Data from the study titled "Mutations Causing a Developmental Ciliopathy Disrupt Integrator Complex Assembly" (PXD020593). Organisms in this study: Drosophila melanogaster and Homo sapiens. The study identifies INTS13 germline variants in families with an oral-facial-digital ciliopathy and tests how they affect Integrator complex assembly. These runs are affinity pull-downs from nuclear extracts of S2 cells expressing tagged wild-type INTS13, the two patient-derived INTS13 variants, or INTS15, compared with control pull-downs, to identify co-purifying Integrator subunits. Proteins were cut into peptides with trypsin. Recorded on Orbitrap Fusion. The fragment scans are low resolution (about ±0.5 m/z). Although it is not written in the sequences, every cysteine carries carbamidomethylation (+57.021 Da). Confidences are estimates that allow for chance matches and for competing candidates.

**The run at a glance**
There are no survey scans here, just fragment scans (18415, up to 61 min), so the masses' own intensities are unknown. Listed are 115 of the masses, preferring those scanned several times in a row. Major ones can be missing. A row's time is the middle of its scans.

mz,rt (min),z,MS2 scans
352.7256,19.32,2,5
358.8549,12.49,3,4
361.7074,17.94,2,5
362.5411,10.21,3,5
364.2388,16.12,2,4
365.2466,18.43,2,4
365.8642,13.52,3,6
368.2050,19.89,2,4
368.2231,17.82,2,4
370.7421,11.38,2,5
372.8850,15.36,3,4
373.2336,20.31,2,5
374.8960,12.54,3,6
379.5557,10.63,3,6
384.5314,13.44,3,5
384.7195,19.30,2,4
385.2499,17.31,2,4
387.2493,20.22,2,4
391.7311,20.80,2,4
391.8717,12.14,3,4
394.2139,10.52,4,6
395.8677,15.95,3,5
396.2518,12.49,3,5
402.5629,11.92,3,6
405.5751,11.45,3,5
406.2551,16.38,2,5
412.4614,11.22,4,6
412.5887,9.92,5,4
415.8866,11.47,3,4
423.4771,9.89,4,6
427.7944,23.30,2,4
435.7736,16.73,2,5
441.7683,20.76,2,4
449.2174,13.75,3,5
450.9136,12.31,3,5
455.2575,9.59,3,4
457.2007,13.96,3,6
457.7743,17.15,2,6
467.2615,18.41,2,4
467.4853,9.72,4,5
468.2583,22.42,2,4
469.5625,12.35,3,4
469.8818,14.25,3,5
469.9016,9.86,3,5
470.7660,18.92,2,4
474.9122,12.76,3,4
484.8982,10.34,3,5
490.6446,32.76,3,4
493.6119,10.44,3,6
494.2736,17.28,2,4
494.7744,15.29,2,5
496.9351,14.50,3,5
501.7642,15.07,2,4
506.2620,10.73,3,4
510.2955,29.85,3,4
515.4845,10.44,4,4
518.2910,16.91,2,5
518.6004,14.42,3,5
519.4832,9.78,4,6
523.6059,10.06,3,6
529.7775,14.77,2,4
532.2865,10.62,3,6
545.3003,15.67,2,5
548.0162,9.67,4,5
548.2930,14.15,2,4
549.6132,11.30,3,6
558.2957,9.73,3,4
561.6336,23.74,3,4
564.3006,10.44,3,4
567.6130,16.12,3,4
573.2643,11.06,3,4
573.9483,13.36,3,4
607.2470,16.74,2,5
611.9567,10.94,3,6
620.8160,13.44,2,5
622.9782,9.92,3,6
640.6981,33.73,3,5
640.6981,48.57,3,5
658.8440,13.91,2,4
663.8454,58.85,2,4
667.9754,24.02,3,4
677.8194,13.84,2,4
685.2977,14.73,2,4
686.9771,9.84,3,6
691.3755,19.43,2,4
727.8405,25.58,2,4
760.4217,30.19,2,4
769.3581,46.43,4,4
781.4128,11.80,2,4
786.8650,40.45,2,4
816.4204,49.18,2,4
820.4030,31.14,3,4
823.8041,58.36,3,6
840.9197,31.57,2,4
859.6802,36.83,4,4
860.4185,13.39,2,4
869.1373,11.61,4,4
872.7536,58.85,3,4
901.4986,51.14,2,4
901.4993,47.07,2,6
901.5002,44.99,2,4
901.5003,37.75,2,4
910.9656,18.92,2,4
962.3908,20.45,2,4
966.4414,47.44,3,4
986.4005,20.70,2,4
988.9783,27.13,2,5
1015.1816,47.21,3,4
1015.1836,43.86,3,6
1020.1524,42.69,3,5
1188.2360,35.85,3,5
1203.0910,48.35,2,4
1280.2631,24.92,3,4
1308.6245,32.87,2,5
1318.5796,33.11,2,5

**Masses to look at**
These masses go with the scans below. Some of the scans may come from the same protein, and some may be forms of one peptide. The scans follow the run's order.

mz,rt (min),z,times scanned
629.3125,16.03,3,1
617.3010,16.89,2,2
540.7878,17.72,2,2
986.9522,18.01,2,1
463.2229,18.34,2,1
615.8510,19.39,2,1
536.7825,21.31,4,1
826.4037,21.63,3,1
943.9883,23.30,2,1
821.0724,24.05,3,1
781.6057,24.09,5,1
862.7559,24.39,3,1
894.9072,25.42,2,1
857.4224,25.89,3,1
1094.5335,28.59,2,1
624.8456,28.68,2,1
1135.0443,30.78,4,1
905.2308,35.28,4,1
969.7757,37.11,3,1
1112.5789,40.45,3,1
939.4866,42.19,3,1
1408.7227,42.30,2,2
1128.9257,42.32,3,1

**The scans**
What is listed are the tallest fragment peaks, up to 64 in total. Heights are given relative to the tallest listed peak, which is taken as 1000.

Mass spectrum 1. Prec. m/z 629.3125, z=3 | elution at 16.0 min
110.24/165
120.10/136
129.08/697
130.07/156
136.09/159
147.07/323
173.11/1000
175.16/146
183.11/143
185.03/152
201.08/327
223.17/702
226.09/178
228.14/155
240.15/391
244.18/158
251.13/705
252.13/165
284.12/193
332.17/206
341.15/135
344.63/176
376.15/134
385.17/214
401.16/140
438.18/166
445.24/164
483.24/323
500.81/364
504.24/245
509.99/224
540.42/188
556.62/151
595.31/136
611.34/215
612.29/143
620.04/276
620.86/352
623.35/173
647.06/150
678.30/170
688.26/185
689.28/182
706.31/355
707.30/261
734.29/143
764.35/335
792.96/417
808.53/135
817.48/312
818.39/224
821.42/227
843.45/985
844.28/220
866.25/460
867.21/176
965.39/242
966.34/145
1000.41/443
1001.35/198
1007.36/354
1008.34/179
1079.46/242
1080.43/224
Fragment annotation: y1 175.16, y4 376.15, y5 504.24, y7 678.30, y9 866.25, y10 965.39, y10(2+) 483.24, y12(2+) 595.31, y15(2+) 764.35, y16(2+) 792.96, y17(2+) 843.45, b2 201.08, b2-H2O 183.11, b3-H2O 284.12, b4-H2O 341.15, b5-H2O 438.18, a2 173.11, precursor-H2O(3+) 623.35, imm H 110.24, y9 isotope 867.21, y10 isotope 966.34
Top hit: SITGPQLSHVGMSSQGSGR (confident)

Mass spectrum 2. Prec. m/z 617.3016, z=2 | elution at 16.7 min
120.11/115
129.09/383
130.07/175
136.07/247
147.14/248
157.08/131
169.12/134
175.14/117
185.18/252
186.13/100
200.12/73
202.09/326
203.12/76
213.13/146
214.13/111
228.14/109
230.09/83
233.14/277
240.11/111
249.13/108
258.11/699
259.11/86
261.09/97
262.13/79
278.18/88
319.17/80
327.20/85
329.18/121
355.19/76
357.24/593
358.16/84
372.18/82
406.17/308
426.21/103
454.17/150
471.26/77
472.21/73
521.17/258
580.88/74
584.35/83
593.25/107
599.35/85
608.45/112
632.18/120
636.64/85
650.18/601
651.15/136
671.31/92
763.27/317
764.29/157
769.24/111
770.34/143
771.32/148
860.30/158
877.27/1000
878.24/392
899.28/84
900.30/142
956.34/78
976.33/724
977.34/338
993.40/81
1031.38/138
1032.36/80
Fragment annotation: y1 147.14, y2 262.13, y3 319.17, y4 406.17, y5 521.17, y6 650.18, y7 763.27, y8 877.27, y9 976.33, b3 258.11, b4 357.24, b5 471.26, b6 584.35, y1-H2O 129.09, y6-H2O 632.18, y8-NH3 860.30, b3-H2O 240.11, b5-NH3 454.17, a3 230.09, a4 329.18, precursor-H2O(2+) 608.45, b4 isotope 358.16, y6 isotope 651.15, y7 isotope 764.29, y8 isotope 878.24, y9 isotope 977.34
Top hit: SGIVNIEDSGDK (confident)

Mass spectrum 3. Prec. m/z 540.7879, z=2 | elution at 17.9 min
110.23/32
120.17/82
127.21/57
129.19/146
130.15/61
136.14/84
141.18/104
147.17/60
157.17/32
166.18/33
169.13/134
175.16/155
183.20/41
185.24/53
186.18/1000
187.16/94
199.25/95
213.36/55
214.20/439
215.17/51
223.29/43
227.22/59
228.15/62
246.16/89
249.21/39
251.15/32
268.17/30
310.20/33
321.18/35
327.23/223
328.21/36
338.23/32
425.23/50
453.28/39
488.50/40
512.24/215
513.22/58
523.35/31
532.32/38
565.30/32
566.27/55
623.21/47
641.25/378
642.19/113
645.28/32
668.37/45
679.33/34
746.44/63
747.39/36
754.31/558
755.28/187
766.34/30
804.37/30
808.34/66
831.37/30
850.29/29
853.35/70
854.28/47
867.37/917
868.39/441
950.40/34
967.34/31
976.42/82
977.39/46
Fragment annotation: y1 175.16, y2 338.23, y3 425.23, y4 512.24, y5 641.25, y6 754.31, y7 867.37, b2 214.20, b3 327.23, y1-H2O 157.17, y5-H2O 623.21, b3-NH3 310.20, a2 186.18, imm Y 136.14, y4 isotope 513.22, y5 isotope 642.19, y6 isotope 755.28, y7 isotope 868.39
Top hit: NVLLESSYR (confident)

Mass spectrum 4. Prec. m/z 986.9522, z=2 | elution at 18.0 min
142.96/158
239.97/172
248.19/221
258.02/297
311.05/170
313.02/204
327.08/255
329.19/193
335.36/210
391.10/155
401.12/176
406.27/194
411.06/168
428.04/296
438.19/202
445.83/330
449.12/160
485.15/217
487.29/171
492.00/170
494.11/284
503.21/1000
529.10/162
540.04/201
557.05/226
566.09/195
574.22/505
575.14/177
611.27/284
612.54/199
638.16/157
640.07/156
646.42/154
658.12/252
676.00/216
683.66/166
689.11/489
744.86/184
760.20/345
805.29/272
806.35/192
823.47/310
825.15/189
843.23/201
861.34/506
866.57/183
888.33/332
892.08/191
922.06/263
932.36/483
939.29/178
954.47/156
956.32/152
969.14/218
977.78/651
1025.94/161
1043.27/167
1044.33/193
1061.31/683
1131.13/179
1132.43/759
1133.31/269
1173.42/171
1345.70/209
Fragment annotation: y2 248.19, y4 406.27, y5 503.21, y6 574.22, y7 689.11, y8 760.20, y9 861.34, y10 932.36, y11 1061.31, y12 1132.43, y5-H2O 485.15, b3-H2O 258.02, precursor-H2O(2+) 977.78, y12 isotope 1133.31
Top hit: SSTSTETFAEATADAPASTK (confident)

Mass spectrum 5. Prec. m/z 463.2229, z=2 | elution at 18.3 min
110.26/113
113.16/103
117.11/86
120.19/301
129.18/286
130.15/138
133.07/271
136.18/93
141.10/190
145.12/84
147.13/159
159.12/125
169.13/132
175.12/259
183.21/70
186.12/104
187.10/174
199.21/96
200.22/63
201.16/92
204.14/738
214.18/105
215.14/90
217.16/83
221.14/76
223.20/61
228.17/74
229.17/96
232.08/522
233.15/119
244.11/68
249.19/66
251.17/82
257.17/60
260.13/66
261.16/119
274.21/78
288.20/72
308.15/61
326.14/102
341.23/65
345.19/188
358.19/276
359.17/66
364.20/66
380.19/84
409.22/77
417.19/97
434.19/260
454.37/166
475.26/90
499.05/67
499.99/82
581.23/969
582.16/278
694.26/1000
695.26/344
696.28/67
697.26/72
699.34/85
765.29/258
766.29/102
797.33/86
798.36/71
Fragment annotation: y1 175.12, y2 274.21, y3 434.19, y4 581.23, y5 694.26, y6 765.29, b2 232.08, b3 345.19, y2-NH3 257.17, y3-NH3 417.19, a1 133.07, a2 204.14, precursor-H2O(2+) 454.37, imm F 120.19, y4 isotope 582.16, y5 isotope 695.26, y6 isotope 766.29
Top hit: CAIFCVR (confident)

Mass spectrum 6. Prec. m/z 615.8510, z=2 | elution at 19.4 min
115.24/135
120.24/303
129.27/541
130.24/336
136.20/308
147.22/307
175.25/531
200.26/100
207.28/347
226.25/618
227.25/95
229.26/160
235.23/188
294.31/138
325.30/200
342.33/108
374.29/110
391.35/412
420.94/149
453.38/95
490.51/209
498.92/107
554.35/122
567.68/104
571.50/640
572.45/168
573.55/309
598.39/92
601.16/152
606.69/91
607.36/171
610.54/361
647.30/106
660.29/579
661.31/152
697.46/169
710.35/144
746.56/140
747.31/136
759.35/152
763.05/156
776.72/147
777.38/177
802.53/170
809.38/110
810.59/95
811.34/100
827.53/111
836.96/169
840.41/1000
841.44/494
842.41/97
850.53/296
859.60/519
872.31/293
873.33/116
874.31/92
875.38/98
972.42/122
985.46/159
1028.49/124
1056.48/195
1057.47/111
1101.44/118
Fragment annotation: y1 175.25, y5 571.50, y8 840.41, y8(2+) 420.94, y9(2+) 498.92, b2 235.23, b3 391.35, b6 660.29, b7 759.35, b8 872.31, b9 985.46, b10 1056.48, y2-NH3 229.26, y3-NH3 342.33, b3-NH3 374.29, a2 207.28, precursor-H2O(2+) 606.69, imm F 120.24, y5 isotope 572.45, b6 isotope 661.31, y8 isotope 841.44, b8 isotope 873.33, b10 isotope 1057.47
Top hit: SFRPGDVILAR (confident)

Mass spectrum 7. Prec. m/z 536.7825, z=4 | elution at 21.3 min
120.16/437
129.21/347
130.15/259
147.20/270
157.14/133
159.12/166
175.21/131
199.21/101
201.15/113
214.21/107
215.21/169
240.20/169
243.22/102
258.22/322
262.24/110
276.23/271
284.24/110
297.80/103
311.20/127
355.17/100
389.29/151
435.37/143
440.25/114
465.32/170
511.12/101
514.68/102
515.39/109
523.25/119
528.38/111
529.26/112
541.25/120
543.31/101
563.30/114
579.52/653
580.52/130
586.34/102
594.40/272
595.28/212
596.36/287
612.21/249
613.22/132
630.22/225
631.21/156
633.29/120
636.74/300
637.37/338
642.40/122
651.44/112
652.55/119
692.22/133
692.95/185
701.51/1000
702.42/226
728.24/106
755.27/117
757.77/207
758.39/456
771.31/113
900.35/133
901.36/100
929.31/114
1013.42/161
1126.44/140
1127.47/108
Fragment annotation: y1 147.20, y2 276.23, y3 389.29, y8(2+) 515.39, y9(2+) 579.52, y11(2+) 701.51, y12(2+) 758.39, b2 258.22, y1-H2O 129.21, b2-H2O 240.20, b3-H2O 311.20, b4-H2O 440.25
Top hit: EKAETALEDQRLEEIIEK (confident)

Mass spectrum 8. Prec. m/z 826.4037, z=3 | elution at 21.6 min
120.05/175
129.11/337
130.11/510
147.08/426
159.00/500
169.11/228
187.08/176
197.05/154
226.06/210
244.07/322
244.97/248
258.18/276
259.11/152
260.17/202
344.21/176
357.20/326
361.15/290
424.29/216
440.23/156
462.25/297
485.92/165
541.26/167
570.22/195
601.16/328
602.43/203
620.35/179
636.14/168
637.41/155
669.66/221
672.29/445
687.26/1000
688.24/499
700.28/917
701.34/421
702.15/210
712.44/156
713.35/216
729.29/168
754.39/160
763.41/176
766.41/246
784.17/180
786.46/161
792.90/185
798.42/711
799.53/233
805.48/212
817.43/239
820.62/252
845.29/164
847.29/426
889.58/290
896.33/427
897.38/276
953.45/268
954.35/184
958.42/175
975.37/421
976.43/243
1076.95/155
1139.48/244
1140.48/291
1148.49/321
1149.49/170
Fragment annotation: y1 147.08, y2 260.17, y3 361.15, y4 462.25, y6 687.26, y7 847.29, y7(2+) 424.29, y8 975.37, y15(2+) 889.58, y20(3+) 792.90, b2 258.18, b3 357.20, b5 601.16, b6 700.28, b9 953.45, b10 1139.48, b10(2+) 570.22, y8-NH3 958.42, y6(2+) or y3-NH3 344.21, b8 or b15(2+) 896.33, precursor-H2O(3+) 820.62, imm W 159.00, y6 isotope 688.24, b6 isotope 701.34, b9 isotope 954.35, y8 isotope 976.43
Top hit: TRVPM(+15.99)VPVGWSEM(+15.99)QCPQTTIK (confident)

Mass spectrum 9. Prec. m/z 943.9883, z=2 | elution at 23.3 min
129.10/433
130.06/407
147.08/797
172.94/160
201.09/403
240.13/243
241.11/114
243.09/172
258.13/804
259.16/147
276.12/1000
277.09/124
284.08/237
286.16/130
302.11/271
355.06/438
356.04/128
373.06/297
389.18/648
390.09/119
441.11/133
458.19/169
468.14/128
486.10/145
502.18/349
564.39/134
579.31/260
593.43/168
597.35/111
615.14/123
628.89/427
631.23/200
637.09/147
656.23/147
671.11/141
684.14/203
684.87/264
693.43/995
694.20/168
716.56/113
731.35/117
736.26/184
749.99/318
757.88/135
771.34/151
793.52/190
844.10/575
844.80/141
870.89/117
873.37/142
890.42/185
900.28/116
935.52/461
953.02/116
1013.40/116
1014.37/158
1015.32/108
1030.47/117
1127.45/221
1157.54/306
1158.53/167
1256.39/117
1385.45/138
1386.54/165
Compared with scan 7, this peptide measures about 257.14 Da lighter. Shared peaks include scan 7's y1, y2, y3 and y9(2+).
Fragment annotation: y1 147.08, y2 276.12, y3 389.18, y4 502.18, y5 631.23, y7 873.37, y9 1157.54, y9(2+) 579.31, y12(2+) 757.88, y13(2+) 793.52, y14(2+) 844.10, b2 201.09, b3 302.11, b4 373.06, b5 486.10, b6 615.14, b9 1014.37, b10 1127.45, b10(2+) 564.39, b11 1256.39, b11(2+) 628.89, b12 1385.45, b12(2+) 693.43, b13(2+) 749.99, b15(2+) 870.89, y1-H2O 129.10, b3-H2O 284.08, b4-H2O 355.06, b5-H2O 468.14, a2 172.94, a5 458.19, b4-H2O isotope 356.04, y3 isotope 390.09, b9 isotope 1015.32, y9 isotope 1158.53
Top hit: AETALEDQRLEEIIEK (confident)

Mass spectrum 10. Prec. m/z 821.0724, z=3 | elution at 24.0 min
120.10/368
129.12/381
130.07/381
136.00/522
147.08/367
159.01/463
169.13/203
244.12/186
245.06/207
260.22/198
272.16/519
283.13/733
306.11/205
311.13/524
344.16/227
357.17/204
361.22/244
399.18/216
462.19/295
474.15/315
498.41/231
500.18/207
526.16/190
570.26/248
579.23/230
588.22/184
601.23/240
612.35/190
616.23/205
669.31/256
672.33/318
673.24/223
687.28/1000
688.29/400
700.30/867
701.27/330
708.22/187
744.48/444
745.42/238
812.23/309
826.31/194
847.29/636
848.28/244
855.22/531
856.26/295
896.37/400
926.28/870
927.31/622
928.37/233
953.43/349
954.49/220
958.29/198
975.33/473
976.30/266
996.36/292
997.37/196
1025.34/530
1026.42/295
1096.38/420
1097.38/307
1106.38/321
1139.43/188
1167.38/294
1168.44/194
Against scan 8, the neutral mass is about 15.99 Da lighter. Shared peaks include that scan's b10(2+), y1, y2, y3, y4, y6, y7 and y8.
Fragment annotation: y1 147.08, y2 260.22, y3 361.22, y4 462.19, y6 687.28, y7 847.29, y8 975.33, y9 1106.38, b3 357.17, b5 601.23, b6 700.30, b7(2+) 399.18, b8 896.37, b9 953.43, b10 1139.43, b10(2+) 570.26, y8-NH3 958.29, y6(2+) or y3-NH3 344.16, y6-H2O or b12-H2O(2+) 669.31, imm W 159.01, y6 isotope 688.29, b6 isotope 701.27, y7 isotope 848.28, b9 isotope 954.49, y8 isotope 976.30
Top hit: TRVPM(+15.99)VPVGWSEMQCPQTTIK (confident)

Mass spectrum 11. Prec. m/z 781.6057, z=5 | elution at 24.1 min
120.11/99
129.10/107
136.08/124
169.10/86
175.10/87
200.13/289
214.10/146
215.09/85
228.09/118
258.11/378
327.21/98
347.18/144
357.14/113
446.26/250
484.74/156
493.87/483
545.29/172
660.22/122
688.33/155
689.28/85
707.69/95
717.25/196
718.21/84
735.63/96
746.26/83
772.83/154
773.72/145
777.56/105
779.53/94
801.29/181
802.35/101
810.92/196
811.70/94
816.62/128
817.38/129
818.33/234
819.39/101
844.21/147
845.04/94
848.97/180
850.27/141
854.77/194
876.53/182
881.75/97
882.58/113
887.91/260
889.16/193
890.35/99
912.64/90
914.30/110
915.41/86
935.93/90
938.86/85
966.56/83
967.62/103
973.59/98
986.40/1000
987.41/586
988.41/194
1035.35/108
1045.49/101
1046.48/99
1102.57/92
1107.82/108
Fragment annotation: y1 175.10, y3 347.18, y4 446.26, y5 545.29, y6 660.22, y7 717.25, y8 818.33, y10 986.40, y10(2+) 493.87, y17(2+) 876.53, y21(2+) 1102.57, b3 258.11, b4 357.14, b13(2+) 688.33, y2-H2O 228.09, imm F 120.11, y7 isotope 718.21, y8 isotope 819.39, y10 isotope 987.41
Top hit: SGIVNIEDSGDKCQVVSVHKPGFHLTIPATGDVVTAR (confident)

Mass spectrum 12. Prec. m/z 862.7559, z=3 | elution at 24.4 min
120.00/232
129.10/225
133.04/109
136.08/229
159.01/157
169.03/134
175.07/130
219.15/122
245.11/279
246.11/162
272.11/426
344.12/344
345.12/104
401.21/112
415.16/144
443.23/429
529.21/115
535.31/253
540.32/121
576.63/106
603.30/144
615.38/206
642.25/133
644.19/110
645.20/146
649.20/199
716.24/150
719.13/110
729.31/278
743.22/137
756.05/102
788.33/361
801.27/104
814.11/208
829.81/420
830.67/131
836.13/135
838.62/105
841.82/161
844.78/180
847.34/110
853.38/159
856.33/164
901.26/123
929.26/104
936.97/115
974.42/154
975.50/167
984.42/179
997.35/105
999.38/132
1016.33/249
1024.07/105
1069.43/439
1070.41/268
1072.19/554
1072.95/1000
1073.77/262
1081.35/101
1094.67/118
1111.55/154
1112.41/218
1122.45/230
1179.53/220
Fragment annotation: y1 175.07, y2 272.11, y3 401.21, y4 529.21, y5 642.25, y9 1069.43, y9(2+) 535.31, y14(2+) 853.38, y16(2+) 974.42, y17(2+) 1024.07, y18(2+) 1072.95, y21(3+) 829.81, b3 344.12, b4 443.23, b5 540.32, a2 169.03, a4 415.16, b11(2+) or y10(2+) 615.38, imm W 159.01, y9 isotope 1070.41
Top hit: VPM(+15.99)VPVGWSEMQCPQTTIKEPR (confident)

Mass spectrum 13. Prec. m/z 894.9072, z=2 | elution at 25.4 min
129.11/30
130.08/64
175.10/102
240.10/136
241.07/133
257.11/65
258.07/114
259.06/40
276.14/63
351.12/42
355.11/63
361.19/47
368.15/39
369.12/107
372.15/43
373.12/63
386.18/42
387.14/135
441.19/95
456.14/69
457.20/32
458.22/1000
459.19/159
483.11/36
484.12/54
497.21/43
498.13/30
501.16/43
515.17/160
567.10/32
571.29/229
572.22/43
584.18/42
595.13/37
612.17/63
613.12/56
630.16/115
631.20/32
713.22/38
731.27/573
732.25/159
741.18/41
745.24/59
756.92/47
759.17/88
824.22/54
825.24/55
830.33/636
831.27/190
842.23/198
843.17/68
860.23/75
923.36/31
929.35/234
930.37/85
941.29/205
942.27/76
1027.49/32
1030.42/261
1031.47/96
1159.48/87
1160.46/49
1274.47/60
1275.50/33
Fragment annotation: y1 175.10, y3 361.19, y4 458.22, y5 571.29, y6 731.27, y7 830.33, y8 929.35, y9 1030.42, y10 1159.48, y11 1274.47, b1 130.08, b2 259.06, b3 387.14, b4 515.17, b5 630.16, b6 759.17, b7 860.23, y4-NH3 441.19, y6-H2O 713.22, b3-H2O 369.12, b4-H2O 497.21, b5-H2O 612.17, b6-H2O 741.18, b7-H2O 842.23, b8-H2O 941.29, y4 isotope 459.19, y5 isotope 572.22, b5 isotope 631.20, y6 isotope 732.25, y7 isotope 831.27, y8 isotope 930.37, y9 isotope 1031.47, y10 isotope 1160.46, y11 isotope 1275.50
Top hit: (+42.01)-SEQQDETVVCLPGER (confident)

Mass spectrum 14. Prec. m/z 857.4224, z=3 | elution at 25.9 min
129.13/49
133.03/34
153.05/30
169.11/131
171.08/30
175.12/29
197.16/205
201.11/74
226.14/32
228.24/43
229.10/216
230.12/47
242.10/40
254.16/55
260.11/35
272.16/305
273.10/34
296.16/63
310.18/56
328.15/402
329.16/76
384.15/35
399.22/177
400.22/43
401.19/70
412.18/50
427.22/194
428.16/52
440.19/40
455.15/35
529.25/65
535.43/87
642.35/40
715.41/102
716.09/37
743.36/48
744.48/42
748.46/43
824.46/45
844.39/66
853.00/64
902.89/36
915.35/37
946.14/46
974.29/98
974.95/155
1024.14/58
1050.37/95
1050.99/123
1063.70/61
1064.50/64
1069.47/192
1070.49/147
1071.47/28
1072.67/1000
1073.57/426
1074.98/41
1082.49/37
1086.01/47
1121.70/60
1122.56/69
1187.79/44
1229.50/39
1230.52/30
Against scan 12, the neutral mass is about 16.00 Da lighter. The peaks in common include that scan's y3, y4, y5, y9, y9(2+), y14(2+), y17(2+) and y18(2+). Moved by the same mass: that scan's b3 to 328.15, b4 to 427.22.
Fragment annotation: y1 175.12, y2 272.16, y3 401.19, y3(2+) 201.11, y4 529.25, y5 642.35, y6 743.36, y9 1069.47, y9(2+) 535.43, y14(2+) 853.00, y15(2+) 946.14, y16(2+) 974.95, y17(2+) 1024.14, y18(2+) 1072.67, y18(3+) 715.41, y20(2+) 1187.79, b2 197.16, b3 328.15, b4 427.22, b10 1082.49, y2-H2O 254.16, y3-NH3 384.15, b3-H2O 310.18, b10-H2O 1064.50, a2 169.11, a4 399.22, b4 isotope 428.16, y9 isotope 1070.49
Top hit: VPMVPVGWSEMQCPQTTIKEPR (confident)

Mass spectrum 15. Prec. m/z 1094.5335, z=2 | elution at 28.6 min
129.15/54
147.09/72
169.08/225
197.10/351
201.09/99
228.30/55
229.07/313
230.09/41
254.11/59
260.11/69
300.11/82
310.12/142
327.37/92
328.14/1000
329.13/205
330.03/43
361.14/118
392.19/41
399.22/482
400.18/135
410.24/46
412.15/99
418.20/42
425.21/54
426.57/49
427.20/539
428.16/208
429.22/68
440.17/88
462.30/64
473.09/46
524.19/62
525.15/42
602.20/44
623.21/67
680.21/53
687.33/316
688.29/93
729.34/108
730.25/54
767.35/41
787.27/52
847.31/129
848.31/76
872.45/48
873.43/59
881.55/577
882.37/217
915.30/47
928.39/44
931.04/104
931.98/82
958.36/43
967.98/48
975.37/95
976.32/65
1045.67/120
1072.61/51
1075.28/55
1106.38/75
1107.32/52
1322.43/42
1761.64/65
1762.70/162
Relative to scan 14, the neutral mass is about 382.19 Da lighter. Recurring here: scan 14's b2, b3 and b4. Moved by the same mass, divided by the ion's charge: scan 14's y4 to 147.09 (y1 here), y5 to 260.11 (y2 here), y6 to 361.14 (y3 here), y9 to 687.33 (y6 here), y18(2+) to 881.55 (y15(2+) here).
Fragment annotation: y1 147.09, y2 260.11, y3 361.14, y4 462.30, y6 687.33, y7 847.31, y8 975.37, y9 1106.38, y11 1322.43, y15 1761.64, y15(2+) 881.55, y16(2+) 931.04, b2 197.10, b3 328.14, b4 427.20, b5 524.19, b6 623.21, b7 680.21, y1-H2O 129.15, y8-NH3 958.36, y15-H2O(2+) 872.45, b3-H2O 310.12, a2 169.08, a3 300.11, a4 399.22, b4 isotope 428.16, y6 isotope 688.29, y8 isotope 976.32, y9 isotope 1107.32
Top hit: VPMVPVGWSEMQCPQTTIK (confident)

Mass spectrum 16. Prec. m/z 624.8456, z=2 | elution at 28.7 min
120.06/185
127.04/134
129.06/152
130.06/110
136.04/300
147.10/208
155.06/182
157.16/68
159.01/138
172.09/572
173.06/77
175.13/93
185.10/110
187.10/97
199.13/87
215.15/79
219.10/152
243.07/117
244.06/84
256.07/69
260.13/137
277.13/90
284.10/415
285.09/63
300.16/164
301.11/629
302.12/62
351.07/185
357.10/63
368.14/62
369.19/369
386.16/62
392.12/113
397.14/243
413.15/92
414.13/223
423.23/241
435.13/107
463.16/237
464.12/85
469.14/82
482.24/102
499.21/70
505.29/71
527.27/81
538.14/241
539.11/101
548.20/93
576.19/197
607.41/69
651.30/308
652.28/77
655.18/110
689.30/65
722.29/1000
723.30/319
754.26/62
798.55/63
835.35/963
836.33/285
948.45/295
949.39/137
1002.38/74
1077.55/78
Fragment annotation: y1 147.10, y2 260.13, y3 423.23, y4 538.14, y5 651.30, y6 722.29, y7 835.35, y8 948.45, y9 1077.55, b2 172.09, b3 301.11, b4 414.13, b5 527.27, y1-H2O 129.06, y2-NH3 243.07, b2-NH3 155.06, b3-NH3 284.10, b4-NH3 397.14, a4 386.16, a5 499.21, imm Y 136.04, y4 isotope 539.11, y5 isotope 652.28, y6 isotope 723.30, y7 isotope 836.33, y8 isotope 949.39
Top hit: GNELIALDYLK (confident)

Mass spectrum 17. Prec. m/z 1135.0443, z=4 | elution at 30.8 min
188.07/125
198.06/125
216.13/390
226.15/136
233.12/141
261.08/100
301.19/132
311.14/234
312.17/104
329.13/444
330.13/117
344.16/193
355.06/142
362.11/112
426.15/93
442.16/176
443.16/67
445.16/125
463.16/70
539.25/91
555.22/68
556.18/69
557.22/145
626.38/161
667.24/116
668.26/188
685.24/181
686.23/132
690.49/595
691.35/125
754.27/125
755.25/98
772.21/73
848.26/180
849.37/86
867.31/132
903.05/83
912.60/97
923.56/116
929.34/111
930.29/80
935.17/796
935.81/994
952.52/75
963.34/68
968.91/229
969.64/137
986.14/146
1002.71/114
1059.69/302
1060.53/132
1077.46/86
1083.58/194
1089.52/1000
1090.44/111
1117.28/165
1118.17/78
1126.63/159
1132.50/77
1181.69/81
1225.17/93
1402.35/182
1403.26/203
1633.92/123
Fragment annotation: y11(2+) 626.38, y12(2+) 690.49, y16(2+) 912.60, y17(2+) 986.14, y18(2+) 1059.69, y19(2+) 1117.28, y20(2+) 1181.69, y21(2+) 1225.17, y23(3+) 903.05, y24(2+) 1402.35, y24(3+) 935.17, y25(3+) 968.91, y26(3+) 1002.71, y28(3+) 1089.52, y29(3+) 1132.50, b2 216.13, b3 329.13, b4 442.16, b5 557.22, b8 772.21, b2-H2O 198.06, b3-H2O 311.14, b5-H2O 539.25, b8-H2O 754.27, b9-H2O 867.31, a2 188.07, a3 301.19, b7-H2O or y6-H2O 667.24, b7-NH3 or y6-NH3 668.26, b7 or y6 685.24, b4 isotope 443.16
Top hit: NTLLDGASIEEEPYTTPQESEDFFESLDKPSREPTQLAPR (confident)

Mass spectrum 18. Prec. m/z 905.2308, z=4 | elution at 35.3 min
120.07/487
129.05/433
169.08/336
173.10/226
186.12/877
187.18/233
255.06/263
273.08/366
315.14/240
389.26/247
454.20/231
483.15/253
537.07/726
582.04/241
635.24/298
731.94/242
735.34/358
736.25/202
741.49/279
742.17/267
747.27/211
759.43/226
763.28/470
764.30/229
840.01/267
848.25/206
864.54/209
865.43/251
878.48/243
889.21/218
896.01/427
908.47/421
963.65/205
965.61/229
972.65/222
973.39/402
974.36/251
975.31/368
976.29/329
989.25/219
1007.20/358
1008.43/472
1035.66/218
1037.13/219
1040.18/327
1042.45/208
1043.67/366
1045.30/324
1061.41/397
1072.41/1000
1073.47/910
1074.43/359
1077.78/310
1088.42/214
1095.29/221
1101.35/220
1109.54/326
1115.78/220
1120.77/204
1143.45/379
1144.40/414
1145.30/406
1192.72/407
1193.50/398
Fragment annotation: y6 763.28, y7 878.48, y8 975.31, y9 1072.41, y10 1143.45, y13(2+) 735.34, y17(2+) 973.39, y21(2+) 1144.40, y22(2+) 1192.72, y30(3+) 1077.78, b2 186.12, b3 273.08, y1-H2O 129.05, b3-H2O 255.06, b5-NH3 483.15, y20(2+) or y31(3+) 1115.78, imm F 120.07, y6 isotope 764.30
Top hit: GQSLNVN(+0.98)GLVHIPGLGDFQLSQVVAPPDPYKLDK with an M+1 precursor (likely) / GQSLN(+0.98)VNGLVHIPGLGDFQLSQVVAPPDPYKLDK with an M+1 precursor (unlikely) / GQSLNVNGLVHIPGLGDFQ(+0.98)LSQVVAPPDPYKLDK with an M+1 precursor (unlikely)

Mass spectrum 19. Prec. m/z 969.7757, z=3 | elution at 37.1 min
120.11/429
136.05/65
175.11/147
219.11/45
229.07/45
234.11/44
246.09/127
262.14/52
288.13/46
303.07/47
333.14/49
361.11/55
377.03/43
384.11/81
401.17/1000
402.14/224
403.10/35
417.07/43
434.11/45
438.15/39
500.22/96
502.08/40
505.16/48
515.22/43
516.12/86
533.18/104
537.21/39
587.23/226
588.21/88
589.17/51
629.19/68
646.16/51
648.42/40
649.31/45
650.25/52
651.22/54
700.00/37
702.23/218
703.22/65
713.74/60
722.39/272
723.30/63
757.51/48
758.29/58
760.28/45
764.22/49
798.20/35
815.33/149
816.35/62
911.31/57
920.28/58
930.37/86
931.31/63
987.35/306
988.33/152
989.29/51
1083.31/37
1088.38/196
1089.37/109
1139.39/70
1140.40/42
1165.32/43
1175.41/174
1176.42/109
Fragment annotation: y1 175.11, y3 401.17, y4 500.22, y5 587.23, y6 702.23, y7 815.33, y8 930.37, y9 987.35, y10 1088.38, y11 1175.41, b2 246.09, b3 377.03, b4 434.11, b5 533.18, b6 646.16, b7 760.28, b8 920.28, b9 1083.31, b12(2+) 722.39, y3-NH3 384.11, b2-NH3 229.07, b4-NH3 417.07, b5-H2O 515.22, b5-NH3 516.12, b6-NH3 629.19, a5 505.16, imm F 120.11, imm Y 136.05, y3 isotope 402.14, y5 isotope 588.21, y6 isotope 703.22, y7 isotope 816.35, y8 isotope 931.31, y9 isotope 988.33, y10 isotope 1089.37, y11 isotope 1176.42
Top hit: MNMGVLNCYVNFAAFSTGDLDSVPER (confident)

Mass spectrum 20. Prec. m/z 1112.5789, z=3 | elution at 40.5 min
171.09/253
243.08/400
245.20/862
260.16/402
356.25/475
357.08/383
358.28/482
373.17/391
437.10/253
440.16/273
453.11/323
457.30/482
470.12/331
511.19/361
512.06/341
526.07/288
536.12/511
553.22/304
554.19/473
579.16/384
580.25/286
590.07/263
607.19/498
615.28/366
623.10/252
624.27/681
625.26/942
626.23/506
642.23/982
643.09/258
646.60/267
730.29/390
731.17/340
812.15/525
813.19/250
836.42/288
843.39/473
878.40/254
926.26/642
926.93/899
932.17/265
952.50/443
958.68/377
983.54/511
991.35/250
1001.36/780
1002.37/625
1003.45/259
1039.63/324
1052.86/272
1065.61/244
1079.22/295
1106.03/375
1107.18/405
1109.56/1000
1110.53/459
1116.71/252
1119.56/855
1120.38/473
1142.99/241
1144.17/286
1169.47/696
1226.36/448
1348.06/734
Fragment annotation: y2 260.16, y3 373.17, y5 615.28, y9 1001.36, y10 1116.71, y15(2+) 878.40, y16(2+) 926.93, y18(2+) 1039.63, y19(2+) 1119.56, y20(2+) 1169.47, y23(2+) 1348.06, b2 171.09, b4 356.25, b5 470.12, b7 642.23, b7 isotope 643.09, y9 isotope 1002.37
Top hit: LGGQNTAPFLVCLLPMHEQIDPMSALEILK (confident)

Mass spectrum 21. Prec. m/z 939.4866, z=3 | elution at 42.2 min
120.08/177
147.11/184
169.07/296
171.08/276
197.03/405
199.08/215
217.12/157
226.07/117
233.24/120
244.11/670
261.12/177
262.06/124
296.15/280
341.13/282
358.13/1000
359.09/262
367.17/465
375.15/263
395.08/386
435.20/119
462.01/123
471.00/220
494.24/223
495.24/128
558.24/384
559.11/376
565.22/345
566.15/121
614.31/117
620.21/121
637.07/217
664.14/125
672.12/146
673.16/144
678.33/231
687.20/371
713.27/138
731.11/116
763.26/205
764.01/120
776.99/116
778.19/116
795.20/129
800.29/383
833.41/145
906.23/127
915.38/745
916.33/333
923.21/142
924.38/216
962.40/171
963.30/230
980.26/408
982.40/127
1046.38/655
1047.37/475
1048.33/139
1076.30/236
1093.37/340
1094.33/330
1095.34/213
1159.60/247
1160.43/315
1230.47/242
Fragment annotation: y1 147.11, y2 244.11, y3 358.13, y5 558.24, y6 687.20, y7 800.29, y8 915.38, y9 1046.38, y10 1159.60, y11 1230.47, y14(2+) 763.26, b2 261.12, b3 375.15, b5 637.07, b7 795.20, b8 923.21, b9 980.26, b10 1093.37, y2-H2O 226.07, y3-NH3 341.13, b5-NH3 620.21, b7-NH3 778.19, b8-NH3 906.23, b9-H2O 962.40, b9-NH3 963.30, b10-NH3 1076.30, imm F 120.08, y3 isotope 359.09, y8 isotope 916.33, y9 isotope 1047.37
Top hit: IFNMMSAQGIPTPVVALMDLESINPK (confident)

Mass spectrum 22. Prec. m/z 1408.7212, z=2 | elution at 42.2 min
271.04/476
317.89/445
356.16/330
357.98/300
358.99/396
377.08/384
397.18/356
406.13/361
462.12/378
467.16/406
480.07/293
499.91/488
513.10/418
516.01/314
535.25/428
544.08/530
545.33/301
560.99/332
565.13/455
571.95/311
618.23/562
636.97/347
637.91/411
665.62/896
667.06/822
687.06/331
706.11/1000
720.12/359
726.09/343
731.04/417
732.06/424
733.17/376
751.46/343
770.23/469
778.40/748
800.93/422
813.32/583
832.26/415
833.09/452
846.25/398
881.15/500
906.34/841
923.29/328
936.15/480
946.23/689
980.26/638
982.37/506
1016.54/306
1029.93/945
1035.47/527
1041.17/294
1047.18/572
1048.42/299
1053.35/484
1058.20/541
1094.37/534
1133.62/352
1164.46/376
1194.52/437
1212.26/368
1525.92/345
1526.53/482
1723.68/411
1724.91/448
Fragment annotation: y14 1525.92, y16 1723.68, y20(2+) 1047.18, b8 923.29, b9 980.26, b8-NH3 906.34
Top hit: IFNMMSAQGIPTPVVALMDLESINPK (probable)

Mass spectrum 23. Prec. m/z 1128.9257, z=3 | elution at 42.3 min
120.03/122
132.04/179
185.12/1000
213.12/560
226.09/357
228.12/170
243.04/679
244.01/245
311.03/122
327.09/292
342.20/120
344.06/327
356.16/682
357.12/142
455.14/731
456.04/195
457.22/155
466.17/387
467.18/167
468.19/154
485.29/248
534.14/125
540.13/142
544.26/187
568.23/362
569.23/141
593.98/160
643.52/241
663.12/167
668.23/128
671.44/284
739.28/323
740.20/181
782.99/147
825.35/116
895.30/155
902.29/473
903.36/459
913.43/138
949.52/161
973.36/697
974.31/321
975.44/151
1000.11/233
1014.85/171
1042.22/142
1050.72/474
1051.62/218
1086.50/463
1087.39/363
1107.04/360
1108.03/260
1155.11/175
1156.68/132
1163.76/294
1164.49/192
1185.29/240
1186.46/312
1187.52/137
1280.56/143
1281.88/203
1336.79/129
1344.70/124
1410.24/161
Fragment annotation: y3 466.17, y5 668.23, y6 739.28, y7 902.29, y8 973.36, y9 1086.50, y12(2+) 671.44, y17(2+) 949.52, y18(2+) 1000.11, y19(2+) 1050.72, y20(2+) 1107.04, y21(2+) 1163.76, y23(2+) 1280.56, y24(2+) 1344.70, b2 213.12, b3 327.09, b4 455.14, b5 568.23, b7 825.35, b8-NH3 895.30, a2 185.12, imm F 120.03, b4 isotope 456.04, y3 isotope 467.18, b5 isotope 569.23, y6 isotope 740.20, y8 isotope 974.31, y9 isotope 1087.39
Top hit: VINQLEQSFLLTTAENELGVVIAYASDYRK (confident)

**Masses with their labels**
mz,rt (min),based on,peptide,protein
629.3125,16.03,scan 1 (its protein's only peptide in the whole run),SITGPQLSHVGMSSQGSGR,Atx2 (rests on one peptide)
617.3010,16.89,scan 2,SGIVNIEDSGDK,Csl4
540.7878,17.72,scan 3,NVLLESSYR,Csl4
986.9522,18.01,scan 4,SSTSTETFAEATADAPASTK,Cnot4
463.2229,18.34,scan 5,CAIFCVR,Csl4
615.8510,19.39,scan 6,SFRPGDVILAR,Csl4
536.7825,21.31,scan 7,EKAETALEDQRLEEIIEK,Mtr3
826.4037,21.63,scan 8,TRVPM(+15.99)VPVGWSEM(+15.99)QCPQTTIK,Csl4
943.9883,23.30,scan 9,AETALEDQRLEEIIEK,Mtr3
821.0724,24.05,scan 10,TRVPM(+15.99)VPVGWSEMQCPQTTIK,Csl4
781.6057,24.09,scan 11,SGIVNIEDSGDKCQVVSVHKPGFHLTIPATGDVVTAR,Csl4
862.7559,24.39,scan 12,VPM(+15.99)VPVGWSEMQCPQTTIKEPR,Csl4
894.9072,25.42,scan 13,(+42.01)-SEQQDETVVCLPGER,Csl4
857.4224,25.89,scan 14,VPMVPVGWSEMQCPQTTIKEPR,Csl4
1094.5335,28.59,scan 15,VPMVPVGWSEMQCPQTTIK,Csl4
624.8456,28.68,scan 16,GNELIALDYLK,Tsr1
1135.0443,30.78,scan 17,NTLLDGASIEEEPYTTPQESEDFFESLDKPSREPTQLAPR,Mtr3
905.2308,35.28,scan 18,GQSLNVN(+0.98)GLVHIPGLGDFQLSQVVAPPDPYKLDK with an M+1 precursor (uncertain),Tsr1
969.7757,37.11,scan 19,MNMGVLNCYVNFAAFSTGDLDSVPER,Mtr3
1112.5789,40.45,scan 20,LGGQNTAPFLVCLLPMHEQIDPMSALEILK,Tsr1
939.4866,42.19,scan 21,IFNMMSAQGIPTPVVALMDLESINPK,Tsr1
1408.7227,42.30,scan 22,IFNMMSAQGIPTPVVALMDLESINPK,Tsr1
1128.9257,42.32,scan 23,VINQLEQSFLLTTAENELGVVIAYASDYRK,Csl4

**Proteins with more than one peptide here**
- Scans 2, 3, 5, 6, 8, 10, 11, 12, 13, 14, 15 and 23: 10 peptides of Csl4 (Csl4, Q9VKJ4). These scans cover residues 2-16, 42-78, 89-104 and 125-189 of its 204 residues.
- Scans 7, 9, 17 and 19: 4 peptides of FI01414p (Mtr3, Q9VW53). These scans cover residues 9-48, 91-116 and 286-303 of its 326 residues.
- Scans 16, 18, 20, 21 and 22: 4 peptides of Pre-rRNA-processing protein TSR1 homolog (Tsr1, Q9VP47). These scans cover residues 78-107, 144-154, 180-205 and 288-321 of its 814 residues.